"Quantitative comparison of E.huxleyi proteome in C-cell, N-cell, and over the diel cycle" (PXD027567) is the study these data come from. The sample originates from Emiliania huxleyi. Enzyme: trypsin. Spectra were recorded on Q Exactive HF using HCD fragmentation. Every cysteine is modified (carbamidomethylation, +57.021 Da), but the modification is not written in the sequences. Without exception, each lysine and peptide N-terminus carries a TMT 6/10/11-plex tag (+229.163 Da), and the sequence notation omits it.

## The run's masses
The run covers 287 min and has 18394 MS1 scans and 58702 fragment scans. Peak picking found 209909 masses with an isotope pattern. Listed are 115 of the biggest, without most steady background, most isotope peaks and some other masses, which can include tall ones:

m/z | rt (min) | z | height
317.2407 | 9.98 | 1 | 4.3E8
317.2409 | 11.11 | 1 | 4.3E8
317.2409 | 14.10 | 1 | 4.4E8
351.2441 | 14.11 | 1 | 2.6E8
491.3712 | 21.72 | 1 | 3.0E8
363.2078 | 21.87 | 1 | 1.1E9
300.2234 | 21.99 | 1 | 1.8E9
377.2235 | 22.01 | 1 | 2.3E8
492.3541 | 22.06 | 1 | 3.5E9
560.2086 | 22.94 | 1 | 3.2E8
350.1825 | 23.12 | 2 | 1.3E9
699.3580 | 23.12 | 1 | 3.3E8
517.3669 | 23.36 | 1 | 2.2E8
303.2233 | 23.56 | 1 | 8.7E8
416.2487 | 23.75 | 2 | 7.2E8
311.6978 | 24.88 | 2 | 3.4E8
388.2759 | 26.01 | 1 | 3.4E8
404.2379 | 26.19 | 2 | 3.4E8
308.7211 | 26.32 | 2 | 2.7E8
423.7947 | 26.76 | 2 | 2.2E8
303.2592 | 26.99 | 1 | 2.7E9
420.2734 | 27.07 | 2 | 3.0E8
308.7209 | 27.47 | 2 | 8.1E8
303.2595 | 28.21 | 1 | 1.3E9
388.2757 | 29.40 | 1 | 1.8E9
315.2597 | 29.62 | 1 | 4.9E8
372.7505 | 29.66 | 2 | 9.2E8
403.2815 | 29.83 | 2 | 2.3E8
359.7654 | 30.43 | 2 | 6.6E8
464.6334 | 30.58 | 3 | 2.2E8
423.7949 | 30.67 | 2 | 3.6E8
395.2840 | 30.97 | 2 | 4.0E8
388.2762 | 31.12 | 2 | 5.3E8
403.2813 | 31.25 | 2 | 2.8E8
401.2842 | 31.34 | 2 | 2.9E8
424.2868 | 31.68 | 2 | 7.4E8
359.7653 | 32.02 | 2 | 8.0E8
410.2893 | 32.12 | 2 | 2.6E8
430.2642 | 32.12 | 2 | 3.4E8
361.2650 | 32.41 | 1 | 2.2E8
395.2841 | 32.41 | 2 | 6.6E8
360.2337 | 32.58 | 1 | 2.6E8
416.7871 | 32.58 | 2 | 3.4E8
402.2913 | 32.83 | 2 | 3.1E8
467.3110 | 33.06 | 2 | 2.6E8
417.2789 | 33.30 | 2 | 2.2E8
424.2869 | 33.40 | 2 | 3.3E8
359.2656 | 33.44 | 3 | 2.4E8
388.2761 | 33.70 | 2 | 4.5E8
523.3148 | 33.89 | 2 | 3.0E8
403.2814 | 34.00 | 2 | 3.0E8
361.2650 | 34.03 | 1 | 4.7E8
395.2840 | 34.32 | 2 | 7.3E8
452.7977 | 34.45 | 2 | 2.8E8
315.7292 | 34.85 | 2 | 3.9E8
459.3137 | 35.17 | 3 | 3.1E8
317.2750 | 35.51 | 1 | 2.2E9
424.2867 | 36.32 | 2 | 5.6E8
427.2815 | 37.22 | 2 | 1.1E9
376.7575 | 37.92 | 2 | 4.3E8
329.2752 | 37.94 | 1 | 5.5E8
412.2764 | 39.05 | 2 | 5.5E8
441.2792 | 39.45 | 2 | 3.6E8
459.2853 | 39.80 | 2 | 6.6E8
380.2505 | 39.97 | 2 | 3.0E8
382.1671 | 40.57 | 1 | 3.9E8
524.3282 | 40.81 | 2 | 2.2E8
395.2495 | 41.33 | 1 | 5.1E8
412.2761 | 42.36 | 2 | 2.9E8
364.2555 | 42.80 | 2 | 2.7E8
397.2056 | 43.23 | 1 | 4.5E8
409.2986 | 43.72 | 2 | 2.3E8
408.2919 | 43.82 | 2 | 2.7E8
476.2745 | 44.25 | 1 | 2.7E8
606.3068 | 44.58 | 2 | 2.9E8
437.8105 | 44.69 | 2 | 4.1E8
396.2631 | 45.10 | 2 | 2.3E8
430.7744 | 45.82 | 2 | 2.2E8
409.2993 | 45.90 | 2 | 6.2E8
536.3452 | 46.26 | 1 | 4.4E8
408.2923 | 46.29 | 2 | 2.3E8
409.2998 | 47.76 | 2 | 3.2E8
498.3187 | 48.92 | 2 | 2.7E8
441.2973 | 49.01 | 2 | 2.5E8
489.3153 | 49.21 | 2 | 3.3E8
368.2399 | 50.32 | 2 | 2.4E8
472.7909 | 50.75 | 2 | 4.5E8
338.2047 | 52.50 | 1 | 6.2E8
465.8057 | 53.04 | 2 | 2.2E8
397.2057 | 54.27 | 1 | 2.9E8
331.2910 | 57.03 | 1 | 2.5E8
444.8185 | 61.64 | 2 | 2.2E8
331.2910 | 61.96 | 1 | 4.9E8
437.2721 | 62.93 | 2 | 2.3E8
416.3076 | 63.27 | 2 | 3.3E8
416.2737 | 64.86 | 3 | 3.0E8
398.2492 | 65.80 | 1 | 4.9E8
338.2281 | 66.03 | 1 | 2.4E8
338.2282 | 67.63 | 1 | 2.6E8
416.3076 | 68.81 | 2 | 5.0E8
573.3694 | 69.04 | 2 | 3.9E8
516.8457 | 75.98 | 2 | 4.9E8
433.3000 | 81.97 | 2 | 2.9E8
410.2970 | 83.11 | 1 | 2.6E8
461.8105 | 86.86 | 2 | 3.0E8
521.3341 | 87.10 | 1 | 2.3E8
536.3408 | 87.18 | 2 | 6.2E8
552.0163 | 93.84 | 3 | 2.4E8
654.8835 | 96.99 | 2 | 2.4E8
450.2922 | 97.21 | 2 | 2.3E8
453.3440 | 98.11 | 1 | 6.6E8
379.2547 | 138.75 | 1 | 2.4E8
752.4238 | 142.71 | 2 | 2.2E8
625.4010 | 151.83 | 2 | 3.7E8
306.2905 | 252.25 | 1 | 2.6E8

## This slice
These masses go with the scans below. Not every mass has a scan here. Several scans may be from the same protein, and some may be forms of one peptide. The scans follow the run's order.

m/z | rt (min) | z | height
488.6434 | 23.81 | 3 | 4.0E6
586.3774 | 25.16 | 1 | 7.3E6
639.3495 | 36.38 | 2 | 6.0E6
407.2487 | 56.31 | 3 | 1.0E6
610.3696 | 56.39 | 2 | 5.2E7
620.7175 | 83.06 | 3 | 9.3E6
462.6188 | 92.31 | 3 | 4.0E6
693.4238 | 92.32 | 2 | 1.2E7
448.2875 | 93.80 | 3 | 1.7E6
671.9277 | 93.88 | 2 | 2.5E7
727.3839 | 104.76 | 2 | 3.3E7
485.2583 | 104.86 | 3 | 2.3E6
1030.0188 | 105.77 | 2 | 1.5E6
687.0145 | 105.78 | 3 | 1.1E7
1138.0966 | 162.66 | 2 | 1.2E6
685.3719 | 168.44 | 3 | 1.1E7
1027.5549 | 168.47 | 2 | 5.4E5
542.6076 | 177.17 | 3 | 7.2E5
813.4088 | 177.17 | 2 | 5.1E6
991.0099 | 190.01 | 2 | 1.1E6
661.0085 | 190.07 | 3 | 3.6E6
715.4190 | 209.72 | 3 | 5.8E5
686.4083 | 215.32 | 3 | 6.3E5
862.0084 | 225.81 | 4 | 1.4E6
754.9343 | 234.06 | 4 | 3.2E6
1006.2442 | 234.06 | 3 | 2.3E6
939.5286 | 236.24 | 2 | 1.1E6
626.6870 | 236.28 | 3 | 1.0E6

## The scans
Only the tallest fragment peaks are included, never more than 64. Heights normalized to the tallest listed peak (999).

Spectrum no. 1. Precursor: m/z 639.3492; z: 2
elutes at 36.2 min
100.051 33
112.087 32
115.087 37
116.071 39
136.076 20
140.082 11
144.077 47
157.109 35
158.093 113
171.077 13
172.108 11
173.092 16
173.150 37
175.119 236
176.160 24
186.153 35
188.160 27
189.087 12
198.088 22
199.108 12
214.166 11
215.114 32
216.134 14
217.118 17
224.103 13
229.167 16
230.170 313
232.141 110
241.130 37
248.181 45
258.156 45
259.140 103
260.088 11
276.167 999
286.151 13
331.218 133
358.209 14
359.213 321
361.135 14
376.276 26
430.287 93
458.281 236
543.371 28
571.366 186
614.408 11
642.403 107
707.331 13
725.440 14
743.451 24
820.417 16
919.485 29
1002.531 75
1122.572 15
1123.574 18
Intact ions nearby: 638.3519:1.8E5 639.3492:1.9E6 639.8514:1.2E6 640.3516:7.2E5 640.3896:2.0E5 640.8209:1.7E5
Interpretation: EVLATSGDTR [confident, 99%]
Marked peaks: 112.087 (immonium R-NH3); 157.109 (y1-H2O); 158.093 (y1-NH3); 171.077 (int. TS-H2O); 173.092 (int. AT); 175.119 (y1); 189.087 (int. TS); 230.170 (tag ion); 258.156 (y2-H2O); 259.140 (y2-NH3); 260.088 (int. SGD); 276.167 (y2); 331.218 (a1); 359.213 (b1); 361.135 (int. TSGD); 430.287 (a2); 458.281 (b2); 543.371 (a3); 571.366 (b3); 614.408 (a4); 642.403 (b4); 707.331 (y7); 725.440 (b5-H2O); 743.451 (b5); 820.417 (y8); 919.485 (y9); 1002.531 (b8)

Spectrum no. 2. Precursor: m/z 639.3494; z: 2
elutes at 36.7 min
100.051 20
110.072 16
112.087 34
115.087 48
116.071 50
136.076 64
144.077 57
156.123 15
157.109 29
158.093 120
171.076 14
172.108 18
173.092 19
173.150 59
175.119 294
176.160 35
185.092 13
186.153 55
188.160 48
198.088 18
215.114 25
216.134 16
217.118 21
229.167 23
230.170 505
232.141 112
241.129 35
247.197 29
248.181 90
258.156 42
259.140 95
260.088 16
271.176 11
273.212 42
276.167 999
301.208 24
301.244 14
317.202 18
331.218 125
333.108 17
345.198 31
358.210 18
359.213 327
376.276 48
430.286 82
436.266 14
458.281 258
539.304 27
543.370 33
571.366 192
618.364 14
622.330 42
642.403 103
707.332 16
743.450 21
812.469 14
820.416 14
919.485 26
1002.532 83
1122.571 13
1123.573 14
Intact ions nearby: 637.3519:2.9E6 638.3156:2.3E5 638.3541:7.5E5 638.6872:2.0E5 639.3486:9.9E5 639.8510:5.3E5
The same precursor as scan 1. The peaks in common include scan 1's b4, b5, b8, y1, y2, y7, y8 and y9.
Interpretation: EVLATSGDTR [confident, 99%]
Marked peaks: 112.087 (immonium R-NH3); 157.109 (y1-H2O); 158.093 (y1-NH3); 173.092 (int. AT); 175.119 (y1); 230.170 (tag ion); 258.156 (y2-H2O); 259.140 (y2-NH3); 260.088 (int. SGD); 276.167 (y2); 331.218 (a1); 359.213 (b1); 430.286 (a2); 458.281 (b2); 543.370 (a3); 571.366 (b3); 642.403 (b4); 707.332 (y7); 743.450 (b5); 812.469 (b6-H2O); 820.416 (y8); 919.485 (y9); 1002.532 (b8)

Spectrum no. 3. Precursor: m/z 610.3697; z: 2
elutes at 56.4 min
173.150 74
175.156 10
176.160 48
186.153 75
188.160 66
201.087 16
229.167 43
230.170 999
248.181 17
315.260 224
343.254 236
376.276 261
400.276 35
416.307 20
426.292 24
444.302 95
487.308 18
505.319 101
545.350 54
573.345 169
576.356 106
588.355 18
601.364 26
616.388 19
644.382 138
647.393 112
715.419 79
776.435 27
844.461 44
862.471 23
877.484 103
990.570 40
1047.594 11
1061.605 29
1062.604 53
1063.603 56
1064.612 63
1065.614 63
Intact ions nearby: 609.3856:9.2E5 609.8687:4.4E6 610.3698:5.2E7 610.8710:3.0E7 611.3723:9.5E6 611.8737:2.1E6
Interpretation: LTEAAEK [confident, 99%]
Marked peaks: 201.087 (int. EA); 230.170 (tag ion); 315.260 (a1); 343.254 (b1); 376.276 (y1); 416.307 (a2); 426.292 (b2-H2O); 444.302 (b2); 487.308 (y2-H2O); 505.319 (y2); 545.350 (a3); 573.345 (b3); 576.356 (y3); 601.364 (p-H2O++); 616.388 (a4); 644.382 (b4); 647.393 (y4); 715.419 (b5); 776.435 (y5); 844.461 (b6); 877.484 (y6)

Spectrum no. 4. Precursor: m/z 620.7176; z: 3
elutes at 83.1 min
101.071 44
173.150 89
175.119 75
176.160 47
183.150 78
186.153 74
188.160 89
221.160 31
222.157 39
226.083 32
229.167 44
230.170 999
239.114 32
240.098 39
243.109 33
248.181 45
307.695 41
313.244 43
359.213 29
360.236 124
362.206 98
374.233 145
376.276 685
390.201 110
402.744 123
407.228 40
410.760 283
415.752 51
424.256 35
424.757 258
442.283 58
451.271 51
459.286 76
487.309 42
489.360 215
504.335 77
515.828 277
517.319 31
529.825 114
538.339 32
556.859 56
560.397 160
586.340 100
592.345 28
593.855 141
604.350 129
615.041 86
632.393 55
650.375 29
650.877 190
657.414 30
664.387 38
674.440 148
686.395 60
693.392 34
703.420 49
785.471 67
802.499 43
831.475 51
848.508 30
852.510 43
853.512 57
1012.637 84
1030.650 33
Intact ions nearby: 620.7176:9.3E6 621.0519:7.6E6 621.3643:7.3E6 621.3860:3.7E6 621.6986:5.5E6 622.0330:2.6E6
Interpretation: CKTPIQNALK [confident, 99%]
Marked peaks: 101.071 (immonium Q); 230.170 (tag ion); 243.109 (int. QN); 362.206 (a1); 374.233 (b2++); 376.276 (y1); 390.201 (b1); 415.752 (b3-H2O++); 424.757 (b3++); 489.360 (y2); 529.825 (b5++); 560.397 (y3); 593.855 (b6++); 615.041 (p-NH3+++); 650.877 (b7++); 657.414 (y4-NH3); 674.440 (y4); 686.395 (b8++); 785.471 (y5-NH3); 802.499 (y5); 831.475 (b3-NH3); 848.508 (b3); 1012.637 (y7)
Probable co-eluting peptide: VTSSVQLSAQQQK/3 at m/z 621.36, with 504.335 (y2); 517.319 (b3); 604.350 (b4); 632.393 (y3); 703.420 (b5)

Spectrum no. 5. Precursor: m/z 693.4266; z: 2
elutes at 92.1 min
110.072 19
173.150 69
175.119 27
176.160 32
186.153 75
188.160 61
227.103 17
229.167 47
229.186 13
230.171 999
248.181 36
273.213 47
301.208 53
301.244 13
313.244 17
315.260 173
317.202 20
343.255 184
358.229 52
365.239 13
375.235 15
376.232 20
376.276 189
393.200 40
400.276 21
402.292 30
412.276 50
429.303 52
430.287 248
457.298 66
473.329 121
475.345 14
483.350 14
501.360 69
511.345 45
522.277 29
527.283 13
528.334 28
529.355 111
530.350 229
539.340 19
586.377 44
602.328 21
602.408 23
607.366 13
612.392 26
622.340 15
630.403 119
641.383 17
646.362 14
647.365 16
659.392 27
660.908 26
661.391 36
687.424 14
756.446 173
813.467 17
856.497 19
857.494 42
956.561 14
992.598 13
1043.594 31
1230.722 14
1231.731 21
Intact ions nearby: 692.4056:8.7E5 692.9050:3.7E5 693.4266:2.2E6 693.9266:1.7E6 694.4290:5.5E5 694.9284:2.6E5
Interpretation: ISVTPEGPK [confident, 99%]
Marked peaks: 227.103 (int. PE); 230.171 (tag ion); 315.260 (a1); 343.255 (b1); 376.276 (y1); 402.292 (a2); 412.276 (b2-H2O); 430.287 (b2); 473.329 (y2); 501.360 (a3); 511.345 (b3-H2O); 529.355 (b3); 530.350 (y3); 602.408 (a4); 612.392 (b4-H2O); 630.403 (b4); 641.383 (y4-H2O); 659.392 (y4); 756.446 (y5); 856.497 (b6); 857.494 (y6); 956.561 (y7); 1043.594 (y8)

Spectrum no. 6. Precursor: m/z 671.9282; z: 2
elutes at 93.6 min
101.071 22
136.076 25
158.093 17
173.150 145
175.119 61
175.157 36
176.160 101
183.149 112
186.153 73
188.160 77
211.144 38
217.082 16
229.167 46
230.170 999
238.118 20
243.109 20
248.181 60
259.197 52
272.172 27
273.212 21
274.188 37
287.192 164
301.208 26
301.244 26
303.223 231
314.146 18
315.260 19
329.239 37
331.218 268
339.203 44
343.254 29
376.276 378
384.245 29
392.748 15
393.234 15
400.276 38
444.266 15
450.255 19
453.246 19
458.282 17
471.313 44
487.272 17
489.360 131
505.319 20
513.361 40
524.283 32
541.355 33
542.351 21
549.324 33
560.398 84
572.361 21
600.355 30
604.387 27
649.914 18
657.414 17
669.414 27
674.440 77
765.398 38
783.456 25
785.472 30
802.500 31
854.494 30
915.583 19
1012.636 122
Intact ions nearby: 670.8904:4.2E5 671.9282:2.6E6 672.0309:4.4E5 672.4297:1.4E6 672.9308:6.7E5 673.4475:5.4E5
Against scan 4, the neutral mass is about 517.29 Da lighter. Shared peaks include that scan's y1, y2, y3, y4, y5 and y7. Shifted by that mass: that scan's b3 to 331.218 (b1 here).
Interpretation: TPIQNALK [confident, 99%]
Marked peaks: 101.071 (immonium Q); 230.170 (tag ion); 303.223 (a1); 314.146 (int. QNA); 331.218 (b1); 339.203 (int. PIQ); 376.276 (y1); 400.276 (a2); 453.246 (int. PIQN); 489.360 (y2); 513.361 (a3); 524.283 (int. PIQNA); 541.355 (b3); 560.398 (y3); 657.414 (y4-NH3); 669.414 (b4); 674.440 (y4); 783.456 (b5); 785.472 (y5-NH3); 802.500 (y5); 854.494 (b6); 915.583 (y6); 1012.636 (y7)

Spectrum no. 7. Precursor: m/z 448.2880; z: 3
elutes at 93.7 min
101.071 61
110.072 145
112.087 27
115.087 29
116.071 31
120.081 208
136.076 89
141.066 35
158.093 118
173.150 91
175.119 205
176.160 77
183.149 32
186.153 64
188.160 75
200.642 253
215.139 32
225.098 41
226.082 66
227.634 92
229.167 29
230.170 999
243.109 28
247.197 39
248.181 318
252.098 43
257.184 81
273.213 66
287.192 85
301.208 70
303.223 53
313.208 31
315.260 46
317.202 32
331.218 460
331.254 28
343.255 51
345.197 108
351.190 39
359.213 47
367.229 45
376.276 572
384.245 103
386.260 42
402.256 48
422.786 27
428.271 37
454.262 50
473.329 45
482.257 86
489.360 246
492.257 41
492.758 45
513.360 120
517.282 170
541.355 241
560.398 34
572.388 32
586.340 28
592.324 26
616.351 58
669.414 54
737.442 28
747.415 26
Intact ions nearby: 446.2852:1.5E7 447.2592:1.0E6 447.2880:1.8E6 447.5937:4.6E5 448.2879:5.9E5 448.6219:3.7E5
Same neutral mass as scan 6, in a different charge state and at about the same time. Recurring here: that scan's b1, b3, b4, y1, y2 and y3.
Interpretation: TPIQNALK [confident, 99%]
Marked peaks: 101.071 (immonium Q); 230.170 (tag ion); 303.223 (a1); 331.218 (b1); 376.276 (y1); 428.271 (b2); 489.360 (y2); 513.360 (a3); 541.355 (b3); 560.398 (y3); 669.414 (b4)

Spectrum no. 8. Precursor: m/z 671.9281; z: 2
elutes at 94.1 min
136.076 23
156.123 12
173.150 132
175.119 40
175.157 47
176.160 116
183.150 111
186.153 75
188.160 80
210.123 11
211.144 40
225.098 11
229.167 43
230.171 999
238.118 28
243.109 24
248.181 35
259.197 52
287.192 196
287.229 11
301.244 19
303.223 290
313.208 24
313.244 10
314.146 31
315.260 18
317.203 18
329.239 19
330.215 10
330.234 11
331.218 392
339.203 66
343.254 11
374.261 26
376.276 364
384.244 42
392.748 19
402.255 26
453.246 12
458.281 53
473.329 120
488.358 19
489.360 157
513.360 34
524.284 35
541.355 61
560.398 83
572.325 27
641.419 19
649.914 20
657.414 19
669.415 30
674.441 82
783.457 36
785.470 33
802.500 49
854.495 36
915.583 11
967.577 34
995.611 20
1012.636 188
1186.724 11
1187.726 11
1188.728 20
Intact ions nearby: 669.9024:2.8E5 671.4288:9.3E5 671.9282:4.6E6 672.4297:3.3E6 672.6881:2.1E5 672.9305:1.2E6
The same precursor as scan 6. Recurring here: that scan's b6, y1, y2, y3, y4, y5, y6 and y7.
Interpretation: TPIQNALK [confident, 99%]
Marked peaks: 183.150 (int. PI-CO); 211.144 (int. PI); 230.171 (tag ion); 243.109 (int. QN); 303.223 (a1); 314.146 (int. QNA); 331.218 (b1); 339.203 (int. PIQ); 376.276 (y1); 453.246 (int. PIQN); 489.360 (y2); 513.360 (a3); 524.284 (int. PIQNA); 541.355 (b3); 560.398 (y3); 641.419 (a4); 657.414 (y4-NH3); 669.415 (b4); 674.441 (y4); 783.457 (b5); 785.470 (y5-NH3); 802.500 (y5); 854.495 (b6); 915.583 (y6); 967.577 (b7); 995.611 (y7-NH3); 1012.636 (y7)

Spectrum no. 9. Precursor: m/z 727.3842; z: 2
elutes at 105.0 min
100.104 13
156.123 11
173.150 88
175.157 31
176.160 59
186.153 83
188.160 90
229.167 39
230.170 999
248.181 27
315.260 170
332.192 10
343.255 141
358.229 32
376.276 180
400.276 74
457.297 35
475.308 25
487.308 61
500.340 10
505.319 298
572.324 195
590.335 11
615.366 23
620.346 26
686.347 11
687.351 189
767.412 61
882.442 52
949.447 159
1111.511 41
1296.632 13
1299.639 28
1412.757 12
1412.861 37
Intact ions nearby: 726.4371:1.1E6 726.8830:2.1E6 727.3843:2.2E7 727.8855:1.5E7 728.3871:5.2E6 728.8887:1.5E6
Interpretation: LGGDDFDEK [confident, 99%]
Marked peaks: 230.170 (tag ion); 315.260 (a1); 343.255 (b1); 376.276 (y1); 400.276 (b2); 457.297 (b3); 487.308 (y2-H2O); 505.319 (y2); 572.324 (b4); 620.346 (y3); 687.351 (b5); 767.412 (y4); 882.442 (y5); 949.447 (b7); 1111.511 (y8)

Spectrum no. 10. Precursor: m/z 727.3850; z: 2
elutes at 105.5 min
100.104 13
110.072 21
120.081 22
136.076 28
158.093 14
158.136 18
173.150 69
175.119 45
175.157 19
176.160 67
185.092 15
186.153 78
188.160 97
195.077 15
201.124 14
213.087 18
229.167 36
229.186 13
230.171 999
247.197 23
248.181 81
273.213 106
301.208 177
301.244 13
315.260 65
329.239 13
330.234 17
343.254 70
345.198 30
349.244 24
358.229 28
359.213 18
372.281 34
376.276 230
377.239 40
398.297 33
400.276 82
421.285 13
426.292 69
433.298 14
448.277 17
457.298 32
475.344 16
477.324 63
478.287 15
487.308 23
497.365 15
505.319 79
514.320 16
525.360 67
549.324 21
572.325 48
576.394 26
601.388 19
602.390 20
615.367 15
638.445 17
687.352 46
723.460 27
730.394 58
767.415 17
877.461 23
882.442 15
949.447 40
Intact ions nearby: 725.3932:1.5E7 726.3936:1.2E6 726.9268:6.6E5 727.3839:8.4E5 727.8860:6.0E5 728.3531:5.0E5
Same precursor as scan 9. Recurring here: that scan's b3, b4, b5, b7, y1, y2, y4 and y5.
Interpretation: LGGDDFDEK [confident, 99%]
Marked peaks: 120.081 (immonium F); 230.171 (tag ion); 315.260 (a1); 343.254 (b1); 372.281 (a2); 376.276 (y1); 400.276 (b2); 457.298 (b3); 487.308 (y2-H2O); 505.319 (y2); 572.325 (b4); 687.352 (b5); 767.415 (y4); 882.442 (y5); 949.447 (b7)

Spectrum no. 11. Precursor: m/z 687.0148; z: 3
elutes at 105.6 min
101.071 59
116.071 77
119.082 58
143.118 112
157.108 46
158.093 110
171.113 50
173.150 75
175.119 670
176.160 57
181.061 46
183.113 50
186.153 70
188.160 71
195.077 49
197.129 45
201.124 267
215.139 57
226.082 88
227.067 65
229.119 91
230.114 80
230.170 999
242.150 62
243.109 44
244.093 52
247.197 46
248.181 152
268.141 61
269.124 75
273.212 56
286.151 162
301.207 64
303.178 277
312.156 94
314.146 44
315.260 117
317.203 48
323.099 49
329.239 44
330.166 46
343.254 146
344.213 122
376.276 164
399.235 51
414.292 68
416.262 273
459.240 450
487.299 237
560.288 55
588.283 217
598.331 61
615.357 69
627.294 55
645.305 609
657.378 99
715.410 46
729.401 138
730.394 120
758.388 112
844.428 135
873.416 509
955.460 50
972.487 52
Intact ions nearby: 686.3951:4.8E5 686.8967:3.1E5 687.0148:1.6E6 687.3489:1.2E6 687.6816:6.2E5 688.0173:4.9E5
Interpretation: NDEGIDLTQDNQALQR [confident, 99%]
Marked peaks: 101.071 (immonium Q); 143.118 (int. GI-CO); 157.108 (y1-H2O); 158.093 (y1-NH3); 171.113 (int. GI); 175.119 (y1); 197.129 (int. LT-H2O); 201.124 (int. ID-CO); 215.139 (int. LT); 229.119 (int. ID); 230.114 (int. TQ); 230.170 (tag ion); 242.150 (int. LQ); 243.109 (int. NQ); 244.093 (int. QD); 286.151 (y2-NH3); 303.178 (y2); 312.156 (int. DLT-H2O); 314.146 (int. NQA); 330.166 (int. DLT); 344.213 (b1); 399.235 (y3-NH3); 416.262 (y3); 459.240 (b2); 487.299 (y4); 560.288 (a3); 588.283 (b3); 598.331 (y5-NH3); 615.357 (y5); 627.294 (b4-H2O); 645.305 (b4); 729.401 (y6); 730.394 (a5); 758.388 (b5); 844.428 (y7); 873.416 (b6); 955.460 (y8-NH3); 972.487 (y8)

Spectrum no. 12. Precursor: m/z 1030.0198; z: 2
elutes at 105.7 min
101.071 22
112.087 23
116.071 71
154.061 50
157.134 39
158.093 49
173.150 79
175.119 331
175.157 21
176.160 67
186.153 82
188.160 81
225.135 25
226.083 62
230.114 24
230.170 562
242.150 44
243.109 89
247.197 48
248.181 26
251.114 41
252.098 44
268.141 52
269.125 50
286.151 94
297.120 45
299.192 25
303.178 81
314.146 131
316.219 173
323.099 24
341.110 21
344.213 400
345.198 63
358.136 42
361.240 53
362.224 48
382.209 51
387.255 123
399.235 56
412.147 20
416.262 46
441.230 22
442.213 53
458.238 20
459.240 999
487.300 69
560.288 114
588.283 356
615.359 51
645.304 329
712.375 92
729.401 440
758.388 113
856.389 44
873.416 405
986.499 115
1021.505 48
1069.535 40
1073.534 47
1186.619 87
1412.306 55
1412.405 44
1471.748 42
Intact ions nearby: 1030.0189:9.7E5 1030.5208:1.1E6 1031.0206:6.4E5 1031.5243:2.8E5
Same neutral mass as scan 11, at another charge and at about the same time. Recurring here: that scan's b5, b6, y1, y2, y3, y4, y5 and y6.
Interpretation: NDEGIDLTQDNQALQR [confident, 99%]
Marked peaks: 101.071 (immonium Q); 112.087 (immonium R-NH3); 158.093 (y1-NH3); 175.119 (y1); 230.114 (int. TQ); 230.170 (tag ion); 242.150 (int. LQ); 243.109 (int. NQ); 286.151 (y2-NH3); 303.178 (y2); 314.146 (int. NQA); 316.219 (a1); 344.213 (b1); 358.136 (int. QDN); 399.235 (y3-NH3); 416.262 (y3); 441.230 (b2-H2O); 442.213 (b2-NH3); 459.240 (b2); 487.300 (y4); 560.288 (a3); 588.283 (b3); 615.359 (y5); 645.304 (b4); 712.375 (y6-NH3); 729.401 (y6); 758.388 (b5); 856.389 (b6-NH3); 873.416 (b6); 986.499 (b7); 1021.505 (p-NH3++); 1069.535 (b8-H2O); 1073.534 (y9); 1186.619 (y10); 1471.748 (y13)

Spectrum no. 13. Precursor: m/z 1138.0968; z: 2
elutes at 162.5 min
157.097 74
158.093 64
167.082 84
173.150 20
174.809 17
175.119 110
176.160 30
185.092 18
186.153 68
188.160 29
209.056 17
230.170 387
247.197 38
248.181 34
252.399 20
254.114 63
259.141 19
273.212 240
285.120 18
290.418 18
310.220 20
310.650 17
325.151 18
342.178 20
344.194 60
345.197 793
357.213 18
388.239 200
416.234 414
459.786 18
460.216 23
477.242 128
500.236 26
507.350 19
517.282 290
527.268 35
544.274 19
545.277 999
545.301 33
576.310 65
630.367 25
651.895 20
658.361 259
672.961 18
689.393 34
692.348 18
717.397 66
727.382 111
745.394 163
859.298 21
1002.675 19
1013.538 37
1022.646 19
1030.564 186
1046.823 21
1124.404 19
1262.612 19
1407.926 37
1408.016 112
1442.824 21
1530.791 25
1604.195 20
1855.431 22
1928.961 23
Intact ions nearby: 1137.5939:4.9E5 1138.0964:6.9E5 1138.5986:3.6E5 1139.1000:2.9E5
Interpretation: DAELSPSSIDQNVLVGGSTR as its M+1 isotope [confident, 99%]
Marked peaks: 157.097 (int. VG); 158.093 (y1-NH3); 167.082 (int. SP-H2O); 175.119 (y1); 185.092 (int. SP); 230.170 (tag ion); 259.141 (y2-NH3); 342.178 (int. QNV); 345.197 (b1); 388.239 (a2); 416.234 (b2); 460.216 (y5-NH3); 477.242 (y5); 500.236 (int. PSSID); 517.282 (a3); 527.268 (b3-H2O); 545.277 (b3); 576.310 (y6); 630.367 (a4); 658.361 (b4); 689.393 (y7); 717.397 (a5); 727.382 (b5-H2O); 745.394 (b5); 1013.538 (y10-NH3); 1030.564 (y10)

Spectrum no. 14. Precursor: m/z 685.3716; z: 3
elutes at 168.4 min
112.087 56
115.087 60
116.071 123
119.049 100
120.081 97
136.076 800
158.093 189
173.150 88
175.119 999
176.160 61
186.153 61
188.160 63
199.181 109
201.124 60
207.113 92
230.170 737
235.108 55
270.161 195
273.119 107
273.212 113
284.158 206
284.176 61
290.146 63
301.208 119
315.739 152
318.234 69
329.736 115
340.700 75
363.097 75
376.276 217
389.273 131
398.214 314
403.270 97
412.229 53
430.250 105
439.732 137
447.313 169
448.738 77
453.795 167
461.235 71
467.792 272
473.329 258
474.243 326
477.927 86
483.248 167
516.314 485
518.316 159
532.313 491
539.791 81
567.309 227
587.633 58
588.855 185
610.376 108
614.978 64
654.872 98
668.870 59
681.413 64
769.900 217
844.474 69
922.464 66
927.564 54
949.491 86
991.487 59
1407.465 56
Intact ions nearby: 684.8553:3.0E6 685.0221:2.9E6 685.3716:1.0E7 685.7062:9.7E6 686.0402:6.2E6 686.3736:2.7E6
Interpretation: AKFEELCSDLIDR [confident, 99%]
Marked peaks: 112.087 (immonium R-NH3); 120.081 (immonium F); 158.093 (y1-NH3); 175.119 (y1); 230.170 (tag ion); 273.119 (y2-NH3); 273.212 (a1); 290.146 (y2); 301.208 (b1); 329.736 (b2++); 363.097 (int. CSD); 403.270 (b3++); 467.792 (b4++); 516.314 (y4); 532.313 (b5++); 588.855 (b6++); 668.870 (b7++); 769.900 (b9++); 991.487 (y8)

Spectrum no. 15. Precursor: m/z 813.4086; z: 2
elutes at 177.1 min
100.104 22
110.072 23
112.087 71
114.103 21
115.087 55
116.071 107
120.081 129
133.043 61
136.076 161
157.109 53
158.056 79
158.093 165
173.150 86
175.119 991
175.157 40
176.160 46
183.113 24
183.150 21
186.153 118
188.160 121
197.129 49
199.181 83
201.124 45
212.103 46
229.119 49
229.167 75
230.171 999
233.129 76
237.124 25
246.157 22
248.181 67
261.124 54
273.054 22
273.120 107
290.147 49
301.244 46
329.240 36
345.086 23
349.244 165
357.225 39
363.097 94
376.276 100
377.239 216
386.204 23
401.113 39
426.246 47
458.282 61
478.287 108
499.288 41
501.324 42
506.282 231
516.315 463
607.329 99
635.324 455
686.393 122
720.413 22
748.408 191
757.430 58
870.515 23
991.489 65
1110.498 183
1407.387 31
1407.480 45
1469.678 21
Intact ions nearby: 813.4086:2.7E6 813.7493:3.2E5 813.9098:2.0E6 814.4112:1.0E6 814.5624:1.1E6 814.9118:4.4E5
Compared with scan 14, this peptide measures about 428.29 Da lighter. The peaks in common include that scan's y1, y2, y4 and y8.
Interpretation: FEELCSDLIDR [confident, 99%]
Marked peaks: 112.087 (immonium R-NH3); 120.081 (immonium F); 133.043 (immonium C(cam)); 157.109 (y1-H2O); 158.093 (y1-NH3); 175.119 (y1); 201.124 (int. DL-CO); 229.119 (int. DL); 230.171 (tag ion); 273.120 (y2-NH3); 290.147 (y2); 345.086 (int. CSD-H2O); 349.244 (a1); 363.097 (int. CSD); 377.239 (b1); 386.204 (y3-NH3); 478.287 (a2); 499.288 (y4-NH3); 506.282 (b2); 516.315 (y4); 607.329 (a3); 635.324 (b3); 720.413 (a4); 748.408 (b4); 991.489 (y8); 1110.498 (b7)

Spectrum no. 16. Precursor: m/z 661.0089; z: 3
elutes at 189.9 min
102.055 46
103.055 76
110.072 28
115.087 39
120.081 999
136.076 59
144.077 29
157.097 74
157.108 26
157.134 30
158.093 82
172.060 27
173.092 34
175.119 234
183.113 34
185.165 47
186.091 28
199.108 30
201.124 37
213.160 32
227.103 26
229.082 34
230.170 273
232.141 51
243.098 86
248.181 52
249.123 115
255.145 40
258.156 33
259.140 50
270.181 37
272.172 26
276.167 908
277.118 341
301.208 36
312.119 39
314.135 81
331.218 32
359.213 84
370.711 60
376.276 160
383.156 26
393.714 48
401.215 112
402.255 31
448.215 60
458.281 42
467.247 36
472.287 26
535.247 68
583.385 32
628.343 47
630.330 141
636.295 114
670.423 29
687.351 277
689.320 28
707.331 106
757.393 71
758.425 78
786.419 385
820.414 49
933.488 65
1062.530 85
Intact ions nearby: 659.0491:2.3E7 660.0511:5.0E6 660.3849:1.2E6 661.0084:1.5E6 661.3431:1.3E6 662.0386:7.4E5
Against scan 2, this peptide measures about 703.32 Da heavier. The peaks in common include that scan's b1, b2, y1, y2, y7 and y8.
Interpretation: EVGDGVFEVLATSGDTR [confident, 99%]
Marked peaks: 102.055 (immonium E); 120.081 (immonium F); 157.097 (int. VG); 157.108 (y1-H2O); 158.093 (y1-NH3); 173.092 (int. AT); 175.119 (y1); 185.165 (int. VL-CO); 213.160 (int. VL); 230.170 (tag ion); 249.123 (int. FE-CO); 258.156 (y2-H2O); 259.140 (y2-NH3); 276.167 (y2); 277.118 (int. FE); 331.218 (a1); 359.213 (b1); 448.215 (y4); 458.281 (b2); 535.247 (y5); 630.330 (b4); 636.295 (y6); 687.351 (b5); 689.320 (y7-H2O); 707.331 (y7); 758.425 (a6); 786.419 (b6); 820.414 (y8); 933.488 (b7); 1062.530 (b8)

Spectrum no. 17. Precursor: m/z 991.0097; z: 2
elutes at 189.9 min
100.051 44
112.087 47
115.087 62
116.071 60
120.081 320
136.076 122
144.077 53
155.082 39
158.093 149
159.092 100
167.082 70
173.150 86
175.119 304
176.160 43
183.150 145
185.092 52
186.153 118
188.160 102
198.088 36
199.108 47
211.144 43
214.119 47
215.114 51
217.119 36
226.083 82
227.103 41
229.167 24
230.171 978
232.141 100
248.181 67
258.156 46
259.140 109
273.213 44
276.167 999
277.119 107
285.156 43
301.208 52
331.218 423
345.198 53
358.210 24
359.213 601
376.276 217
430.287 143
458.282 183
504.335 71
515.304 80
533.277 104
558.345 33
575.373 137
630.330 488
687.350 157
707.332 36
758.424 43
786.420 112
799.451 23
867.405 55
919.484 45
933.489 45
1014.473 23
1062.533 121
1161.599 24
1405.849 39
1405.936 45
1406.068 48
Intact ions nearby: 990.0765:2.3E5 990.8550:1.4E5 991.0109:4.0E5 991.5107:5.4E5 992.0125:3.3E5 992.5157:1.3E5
The same neutral mass as scan 16, at another charge and at about the same time. Recurring here: that scan's b4, b5, b6, b7, b8, y1, y2 and y7.
Interpretation: EVGDGVFEVLATSGDTR [confident, 99%]
Marked peaks: 112.087 (immonium R-NH3); 120.081 (immonium F); 158.093 (y1-NH3); 175.119 (y1); 230.171 (tag ion); 258.156 (y2-H2O); 259.140 (y2-NH3); 276.167 (y2); 277.119 (int. FE); 331.218 (a1); 359.213 (b1); 430.287 (a2); 458.282 (b2); 515.304 (b3); 630.330 (b4); 687.350 (b5); 707.332 (y7); 758.424 (a6); 786.420 (b6); 919.484 (y9); 933.489 (b7); 1062.533 (b8); 1161.599 (b9)

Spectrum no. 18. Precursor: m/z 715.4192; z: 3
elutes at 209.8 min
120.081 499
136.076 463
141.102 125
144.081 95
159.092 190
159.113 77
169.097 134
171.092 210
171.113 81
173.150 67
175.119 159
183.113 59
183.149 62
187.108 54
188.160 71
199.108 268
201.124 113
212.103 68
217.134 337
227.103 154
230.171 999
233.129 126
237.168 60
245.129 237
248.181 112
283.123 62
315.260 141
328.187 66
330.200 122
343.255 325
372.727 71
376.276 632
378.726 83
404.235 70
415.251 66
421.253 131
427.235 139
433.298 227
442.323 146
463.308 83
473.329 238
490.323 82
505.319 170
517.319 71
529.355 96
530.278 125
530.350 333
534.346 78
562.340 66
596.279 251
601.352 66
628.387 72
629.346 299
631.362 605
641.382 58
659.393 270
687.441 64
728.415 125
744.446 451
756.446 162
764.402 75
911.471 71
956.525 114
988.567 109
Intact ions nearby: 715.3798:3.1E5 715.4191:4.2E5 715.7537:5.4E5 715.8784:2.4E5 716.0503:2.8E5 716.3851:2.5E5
Compared with scan 5, this peptide measures about 758.40 Da heavier. Recurring here: scan 5's y1, y2, y3, y4 and y5.
Interpretation: SSINLPFISVTPEGPK [confident, 99%]
Marked peaks: 120.081 (immonium F); 230.171 (tag ion); 237.168 (y2++); 330.200 (y4++); 376.276 (y1); 378.726 (y5++); 404.235 (b2); 473.329 (y2); 517.319 (b3); 530.350 (y3); 631.362 (b4); 641.382 (y4-H2O); 659.393 (y4); 744.446 (b5); 756.446 (y5); 988.567 (b7)

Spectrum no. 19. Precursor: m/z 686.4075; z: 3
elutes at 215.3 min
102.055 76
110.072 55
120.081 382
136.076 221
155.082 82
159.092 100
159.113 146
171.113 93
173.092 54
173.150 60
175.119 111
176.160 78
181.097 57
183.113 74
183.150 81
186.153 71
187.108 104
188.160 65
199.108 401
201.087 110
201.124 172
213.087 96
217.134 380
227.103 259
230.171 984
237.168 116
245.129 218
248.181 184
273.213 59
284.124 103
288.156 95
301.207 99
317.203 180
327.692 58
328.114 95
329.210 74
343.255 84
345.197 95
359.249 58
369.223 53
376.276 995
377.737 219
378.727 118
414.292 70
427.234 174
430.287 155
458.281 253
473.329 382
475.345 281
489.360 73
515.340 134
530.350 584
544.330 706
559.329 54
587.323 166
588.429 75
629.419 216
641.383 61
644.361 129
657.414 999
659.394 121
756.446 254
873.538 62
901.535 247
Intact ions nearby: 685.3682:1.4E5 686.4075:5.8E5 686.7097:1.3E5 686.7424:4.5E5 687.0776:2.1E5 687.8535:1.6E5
Against scan 18, the neutral mass is about 87.04 Da lighter. Recurring here: scan 18's y1, y2, y2++, y3, y4, y5 and y5++. Moved by the same mass: scan 18's b2 to 317.203 (b1 here), b3 to 430.287 (b2 here), b4 to 544.330 (b3 here), b5 to 657.414 (b4 here), b7 to 901.535 (b6 here).
Interpretation: SINLPFISVTPEGPK [confident, 99%]
Marked peaks: 102.055 (immonium E); 120.081 (immonium F); 155.082 (int. GP); 159.113 (int. SV-CO); 171.113 (int. TP-CO); 181.097 (int. TP-H2O); 183.113 (int. IS-H2O); 187.108 (int. SV); 199.108 (int. TP); 201.124 (int. IS); 217.134 (int. PF-CO); 227.103 (int. PE); 230.171 (tag ion); 237.168 (y2++); 245.129 (int. PF); 284.124 (int. PEG); 288.156 (int. SVT); 317.203 (b1); 359.249 (y1-NH3); 376.276 (y1); 378.727 (y5++); 430.287 (b2); 473.329 (y2); 530.350 (y3); 544.330 (b3); 629.419 (a4); 641.383 (y4-H2O); 657.414 (b4); 659.394 (y4); 756.446 (y5); 873.538 (a6); 901.535 (b6)

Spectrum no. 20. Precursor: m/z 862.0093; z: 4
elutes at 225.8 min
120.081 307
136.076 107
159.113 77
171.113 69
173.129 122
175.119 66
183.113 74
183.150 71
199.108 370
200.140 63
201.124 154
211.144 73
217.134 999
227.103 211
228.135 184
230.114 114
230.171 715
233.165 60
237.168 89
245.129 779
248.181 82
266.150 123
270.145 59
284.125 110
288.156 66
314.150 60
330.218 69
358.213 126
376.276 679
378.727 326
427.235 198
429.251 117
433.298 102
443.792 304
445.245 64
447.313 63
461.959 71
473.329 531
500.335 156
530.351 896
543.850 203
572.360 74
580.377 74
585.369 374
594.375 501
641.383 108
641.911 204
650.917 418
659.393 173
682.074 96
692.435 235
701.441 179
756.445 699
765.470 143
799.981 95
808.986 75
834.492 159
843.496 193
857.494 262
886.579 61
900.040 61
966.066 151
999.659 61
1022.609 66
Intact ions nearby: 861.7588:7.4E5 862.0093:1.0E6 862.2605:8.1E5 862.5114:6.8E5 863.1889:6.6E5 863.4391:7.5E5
Interpretation: AKVELSTLTQSSINLPFISVTPEGPK as its M+1 isotope [confident, 99%]
Marked peaks: 120.081 (immonium F); 171.113 (int. TP-CO); 173.129 (int. LS-CO); 183.113 (int. LS-H2O); 183.150 (int. LP-CO); 199.108 (int. TP); 200.140 (int. IN-CO); 201.124 (int. LS); 211.144 (int. LP); 217.134 (int. PF-CO); 227.103 (int. PE); 228.135 (int. IN); 230.114 (int. TQ); 230.171 (tag ion); 237.168 (y2++); 245.129 (int. PF); 270.145 (int. SSI-H2O); 284.125 (int. PEG); 288.156 (int. SSI); 358.213 (int. LPF); 376.276 (y1); 378.727 (y5++); 429.251 (y6++); 443.792 (b4++); 445.245 (int. PFIS); 473.329 (y2); 500.335 (b5++); 530.351 (y3); 543.850 (b6++); 585.369 (b7-H2O++); 594.375 (b7++); 641.383 (y4-H2O); 641.911 (b8-H2O++); 650.917 (b8++); 659.393 (y4); 692.435 (b9-H2O++); 701.441 (b9++); 756.445 (y5); 765.470 (b10++); 799.981 (b11-H2O++); 808.986 (b11++); 843.496 (b12-H2O++); 857.494 (y6); 886.579 (b4); 900.040 (b13-H2O++); 966.066 (b14++); 999.659 (b5); 1022.609 (b15++)

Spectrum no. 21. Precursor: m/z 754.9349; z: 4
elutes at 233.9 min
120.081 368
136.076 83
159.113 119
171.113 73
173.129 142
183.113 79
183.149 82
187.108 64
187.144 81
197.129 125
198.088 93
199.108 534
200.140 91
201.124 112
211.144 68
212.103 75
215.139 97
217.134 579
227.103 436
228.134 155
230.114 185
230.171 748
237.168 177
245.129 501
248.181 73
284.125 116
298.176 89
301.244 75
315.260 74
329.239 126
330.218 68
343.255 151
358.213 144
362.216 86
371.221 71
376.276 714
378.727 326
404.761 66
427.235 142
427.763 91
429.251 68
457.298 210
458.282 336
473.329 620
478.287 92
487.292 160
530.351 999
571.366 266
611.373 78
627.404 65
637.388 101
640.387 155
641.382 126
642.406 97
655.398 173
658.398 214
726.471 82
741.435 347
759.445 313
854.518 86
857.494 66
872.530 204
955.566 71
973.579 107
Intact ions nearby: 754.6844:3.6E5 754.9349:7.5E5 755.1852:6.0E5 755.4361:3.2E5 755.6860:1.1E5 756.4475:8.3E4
Interpretation: VELSTLTQSSINLPFISVTPEGPK as its M+1 isotope [confident, 98%]
Marked peaks: 120.081 (immonium F); 159.113 (int. SV-CO); 171.113 (int. TP-CO); 173.129 (int. LS-CO); 183.113 (int. LS-H2O); 183.149 (int. LP-CO); 187.108 (int. SV); 187.144 (int. TL-CO); 197.129 (int. TL-H2O); 199.108 (int. TP); 200.140 (int. IN-CO); 201.124 (int. LS); 211.144 (int. LP); 212.103 (int. TQ-H2O); 215.139 (int. TL); 217.134 (int. PF-CO); 227.103 (int. PE); 228.134 (int. IN); 230.114 (int. TQ); 230.171 (tag ion); 237.168 (y2++); 245.129 (int. PF); 284.125 (int. PEG); 298.176 (int. VTP); 301.244 (a1); 329.239 (b1); 358.213 (int. LPF); 376.276 (y1); 378.727 (y5++); 429.251 (y6++); 458.282 (b2); 473.329 (y2); 530.351 (y3); 571.366 (b3); 640.387 (b4-H2O); 641.382 (y4-H2O); 658.398 (b4); 741.435 (b5-H2O); 759.445 (b5); 854.518 (b6-H2O); 857.494 (y6); 872.530 (b6); 955.566 (b7-H2O); 973.579 (b7)

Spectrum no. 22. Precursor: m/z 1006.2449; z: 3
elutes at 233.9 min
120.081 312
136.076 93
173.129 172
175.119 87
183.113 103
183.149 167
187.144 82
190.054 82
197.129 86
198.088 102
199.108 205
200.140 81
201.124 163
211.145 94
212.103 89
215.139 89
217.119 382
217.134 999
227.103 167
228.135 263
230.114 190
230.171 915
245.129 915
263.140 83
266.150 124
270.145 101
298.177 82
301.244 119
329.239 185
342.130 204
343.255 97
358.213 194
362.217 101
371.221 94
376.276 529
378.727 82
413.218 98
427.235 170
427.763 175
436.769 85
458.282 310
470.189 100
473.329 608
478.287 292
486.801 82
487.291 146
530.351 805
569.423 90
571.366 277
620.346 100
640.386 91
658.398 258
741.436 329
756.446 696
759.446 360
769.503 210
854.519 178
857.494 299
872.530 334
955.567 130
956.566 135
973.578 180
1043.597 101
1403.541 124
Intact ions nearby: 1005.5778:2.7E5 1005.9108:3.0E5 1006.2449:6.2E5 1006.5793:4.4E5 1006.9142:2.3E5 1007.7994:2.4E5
Interpretation: VELSTLTQSSINLPFISVTPEGPK as its M+1 isotope [confident, 98%]
Marked peaks: 120.081 (immonium F); 173.129 (int. LS-CO); 183.113 (int. LS-H2O); 183.149 (int. LP-CO); 187.144 (int. TL-CO); 197.129 (int. TL-H2O); 199.108 (int. TP); 200.140 (int. IN-CO); 201.124 (int. LS); 211.145 (int. LP); 212.103 (int. TQ-H2O); 215.139 (int. TL); 217.134 (int. PF-CO); 227.103 (int. PE); 228.135 (int. IN); 230.114 (int. TQ); 230.171 (tag ion); 245.129 (int. PF); 298.177 (int. VTP); 301.244 (a1); 329.239 (b1); 358.213 (int. LPF); 376.276 (y1); 378.727 (y5++); 458.282 (b2); 473.329 (y2); 530.351 (y3); 571.366 (b3); 640.386 (b4-H2O); 658.398 (b4); 741.436 (b5-H2O); 756.446 (y5); 759.446 (b5); 854.519 (b6-H2O); 857.494 (y6); 872.530 (b6); 955.567 (b7-H2O); 956.566 (y7); 973.578 (b7); 1043.597 (y8)

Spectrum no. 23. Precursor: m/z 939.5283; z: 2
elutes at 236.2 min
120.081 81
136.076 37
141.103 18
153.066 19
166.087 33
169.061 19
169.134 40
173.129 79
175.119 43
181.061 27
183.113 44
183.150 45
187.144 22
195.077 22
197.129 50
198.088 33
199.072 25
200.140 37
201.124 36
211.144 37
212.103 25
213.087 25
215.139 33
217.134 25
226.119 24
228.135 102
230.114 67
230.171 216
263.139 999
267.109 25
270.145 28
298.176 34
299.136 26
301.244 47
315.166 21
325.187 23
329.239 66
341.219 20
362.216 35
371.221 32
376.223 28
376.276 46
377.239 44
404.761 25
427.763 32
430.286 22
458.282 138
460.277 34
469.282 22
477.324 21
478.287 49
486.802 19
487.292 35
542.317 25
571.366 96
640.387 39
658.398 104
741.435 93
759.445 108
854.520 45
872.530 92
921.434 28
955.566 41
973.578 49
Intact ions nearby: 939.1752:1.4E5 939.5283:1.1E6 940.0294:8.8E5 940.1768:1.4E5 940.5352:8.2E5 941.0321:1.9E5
Interpretation: VELSTLTQSSINLPF [confident, 99%]
Marked peaks: 120.081 (immonium F); 166.087 (y1); 173.129 (int. LS-CO); 183.113 (int. LS-H2O); 183.150 (int. LP-CO); 187.144 (int. TL-CO); 197.129 (int. TL-H2O); 200.140 (int. IN-CO); 201.124 (int. LS); 211.144 (int. LP); 212.103 (int. TQ-H2O); 215.139 (int. TL); 228.135 (int. IN); 230.114 (int. TQ); 230.171 (tag ion); 263.139 (y2); 301.244 (a1); 315.166 (int. SIN); 325.187 (int. NLP); 329.239 (b1); 341.219 (int. INL); 376.223 (y3); 430.286 (a2); 458.282 (b2); 571.366 (b3); 640.387 (b4-H2O); 658.398 (b4); 741.435 (b5-H2O); 759.445 (b5); 854.520 (b6-H2O); 872.530 (b6); 955.566 (b7-H2O); 973.578 (b7)

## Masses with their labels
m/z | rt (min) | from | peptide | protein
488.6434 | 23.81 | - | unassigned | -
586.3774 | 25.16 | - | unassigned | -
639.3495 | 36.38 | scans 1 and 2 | EVLATSGDTR | dnaK
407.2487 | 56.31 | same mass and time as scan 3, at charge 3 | LTEAAEK | dnaK
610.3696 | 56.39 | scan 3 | LTEAAEK | dnaK
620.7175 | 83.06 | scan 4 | CKTPIQNALK | dnaK
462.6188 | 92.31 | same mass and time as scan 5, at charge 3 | ISVTPEGPK | dnaK
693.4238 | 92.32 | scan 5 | ISVTPEGPK | dnaK
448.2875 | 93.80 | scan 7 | TPIQNALK | dnaK
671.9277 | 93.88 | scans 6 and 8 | TPIQNALK | dnaK
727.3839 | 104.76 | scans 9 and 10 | LGGDDFDEK | dnaK
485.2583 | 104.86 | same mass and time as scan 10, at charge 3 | LGGDDFDEK | dnaK
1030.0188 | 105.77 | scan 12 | NDEGIDLTQDNQALQR | dnaK
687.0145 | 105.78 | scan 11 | NDEGIDLTQDNQALQR | dnaK
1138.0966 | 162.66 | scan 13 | DAELSPSSIDQNVLVGGSTR as its M+1 isotope | dnaK
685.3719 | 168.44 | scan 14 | AKFEELCSDLIDR | dnaK
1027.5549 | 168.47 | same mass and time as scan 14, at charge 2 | AKFEELCSDLIDR | dnaK
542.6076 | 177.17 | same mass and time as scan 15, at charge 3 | FEELCSDLIDR | dnaK
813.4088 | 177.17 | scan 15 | FEELCSDLIDR | dnaK
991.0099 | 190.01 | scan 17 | EVGDGVFEVLATSGDTR | dnaK
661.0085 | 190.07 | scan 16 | EVGDGVFEVLATSGDTR | dnaK
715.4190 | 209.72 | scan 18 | SSINLPFISVTPEGPK | dnaK
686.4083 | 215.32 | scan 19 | SINLPFISVTPEGPK | dnaK
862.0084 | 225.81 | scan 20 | AKVELSTLTQSSINLPFISVTPEGPK as its M+1 isotope | dnaK
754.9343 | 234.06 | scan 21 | VELSTLTQSSINLPFISVTPEGPK as its M+1 isotope | dnaK
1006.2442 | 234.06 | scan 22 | VELSTLTQSSINLPFISVTPEGPK as its M+1 isotope | dnaK
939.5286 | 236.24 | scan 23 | VELSTLTQSSINLPF | dnaK
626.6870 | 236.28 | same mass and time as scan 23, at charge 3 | VELSTLTQSSINLPF | dnaK

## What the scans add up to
- Scans 1, 2, 3, 4, 5, 6, 7, 8, 9, 10, 11, 12, 13, 14, 15, 16, 17, 18, 19, 20, 21, 22 and 23: 16 peptides of Chaperone protein dnaK (dnaK, Q4G366). These scans cover residues 204-229, 240-288 and 297-339 of its 623 residues.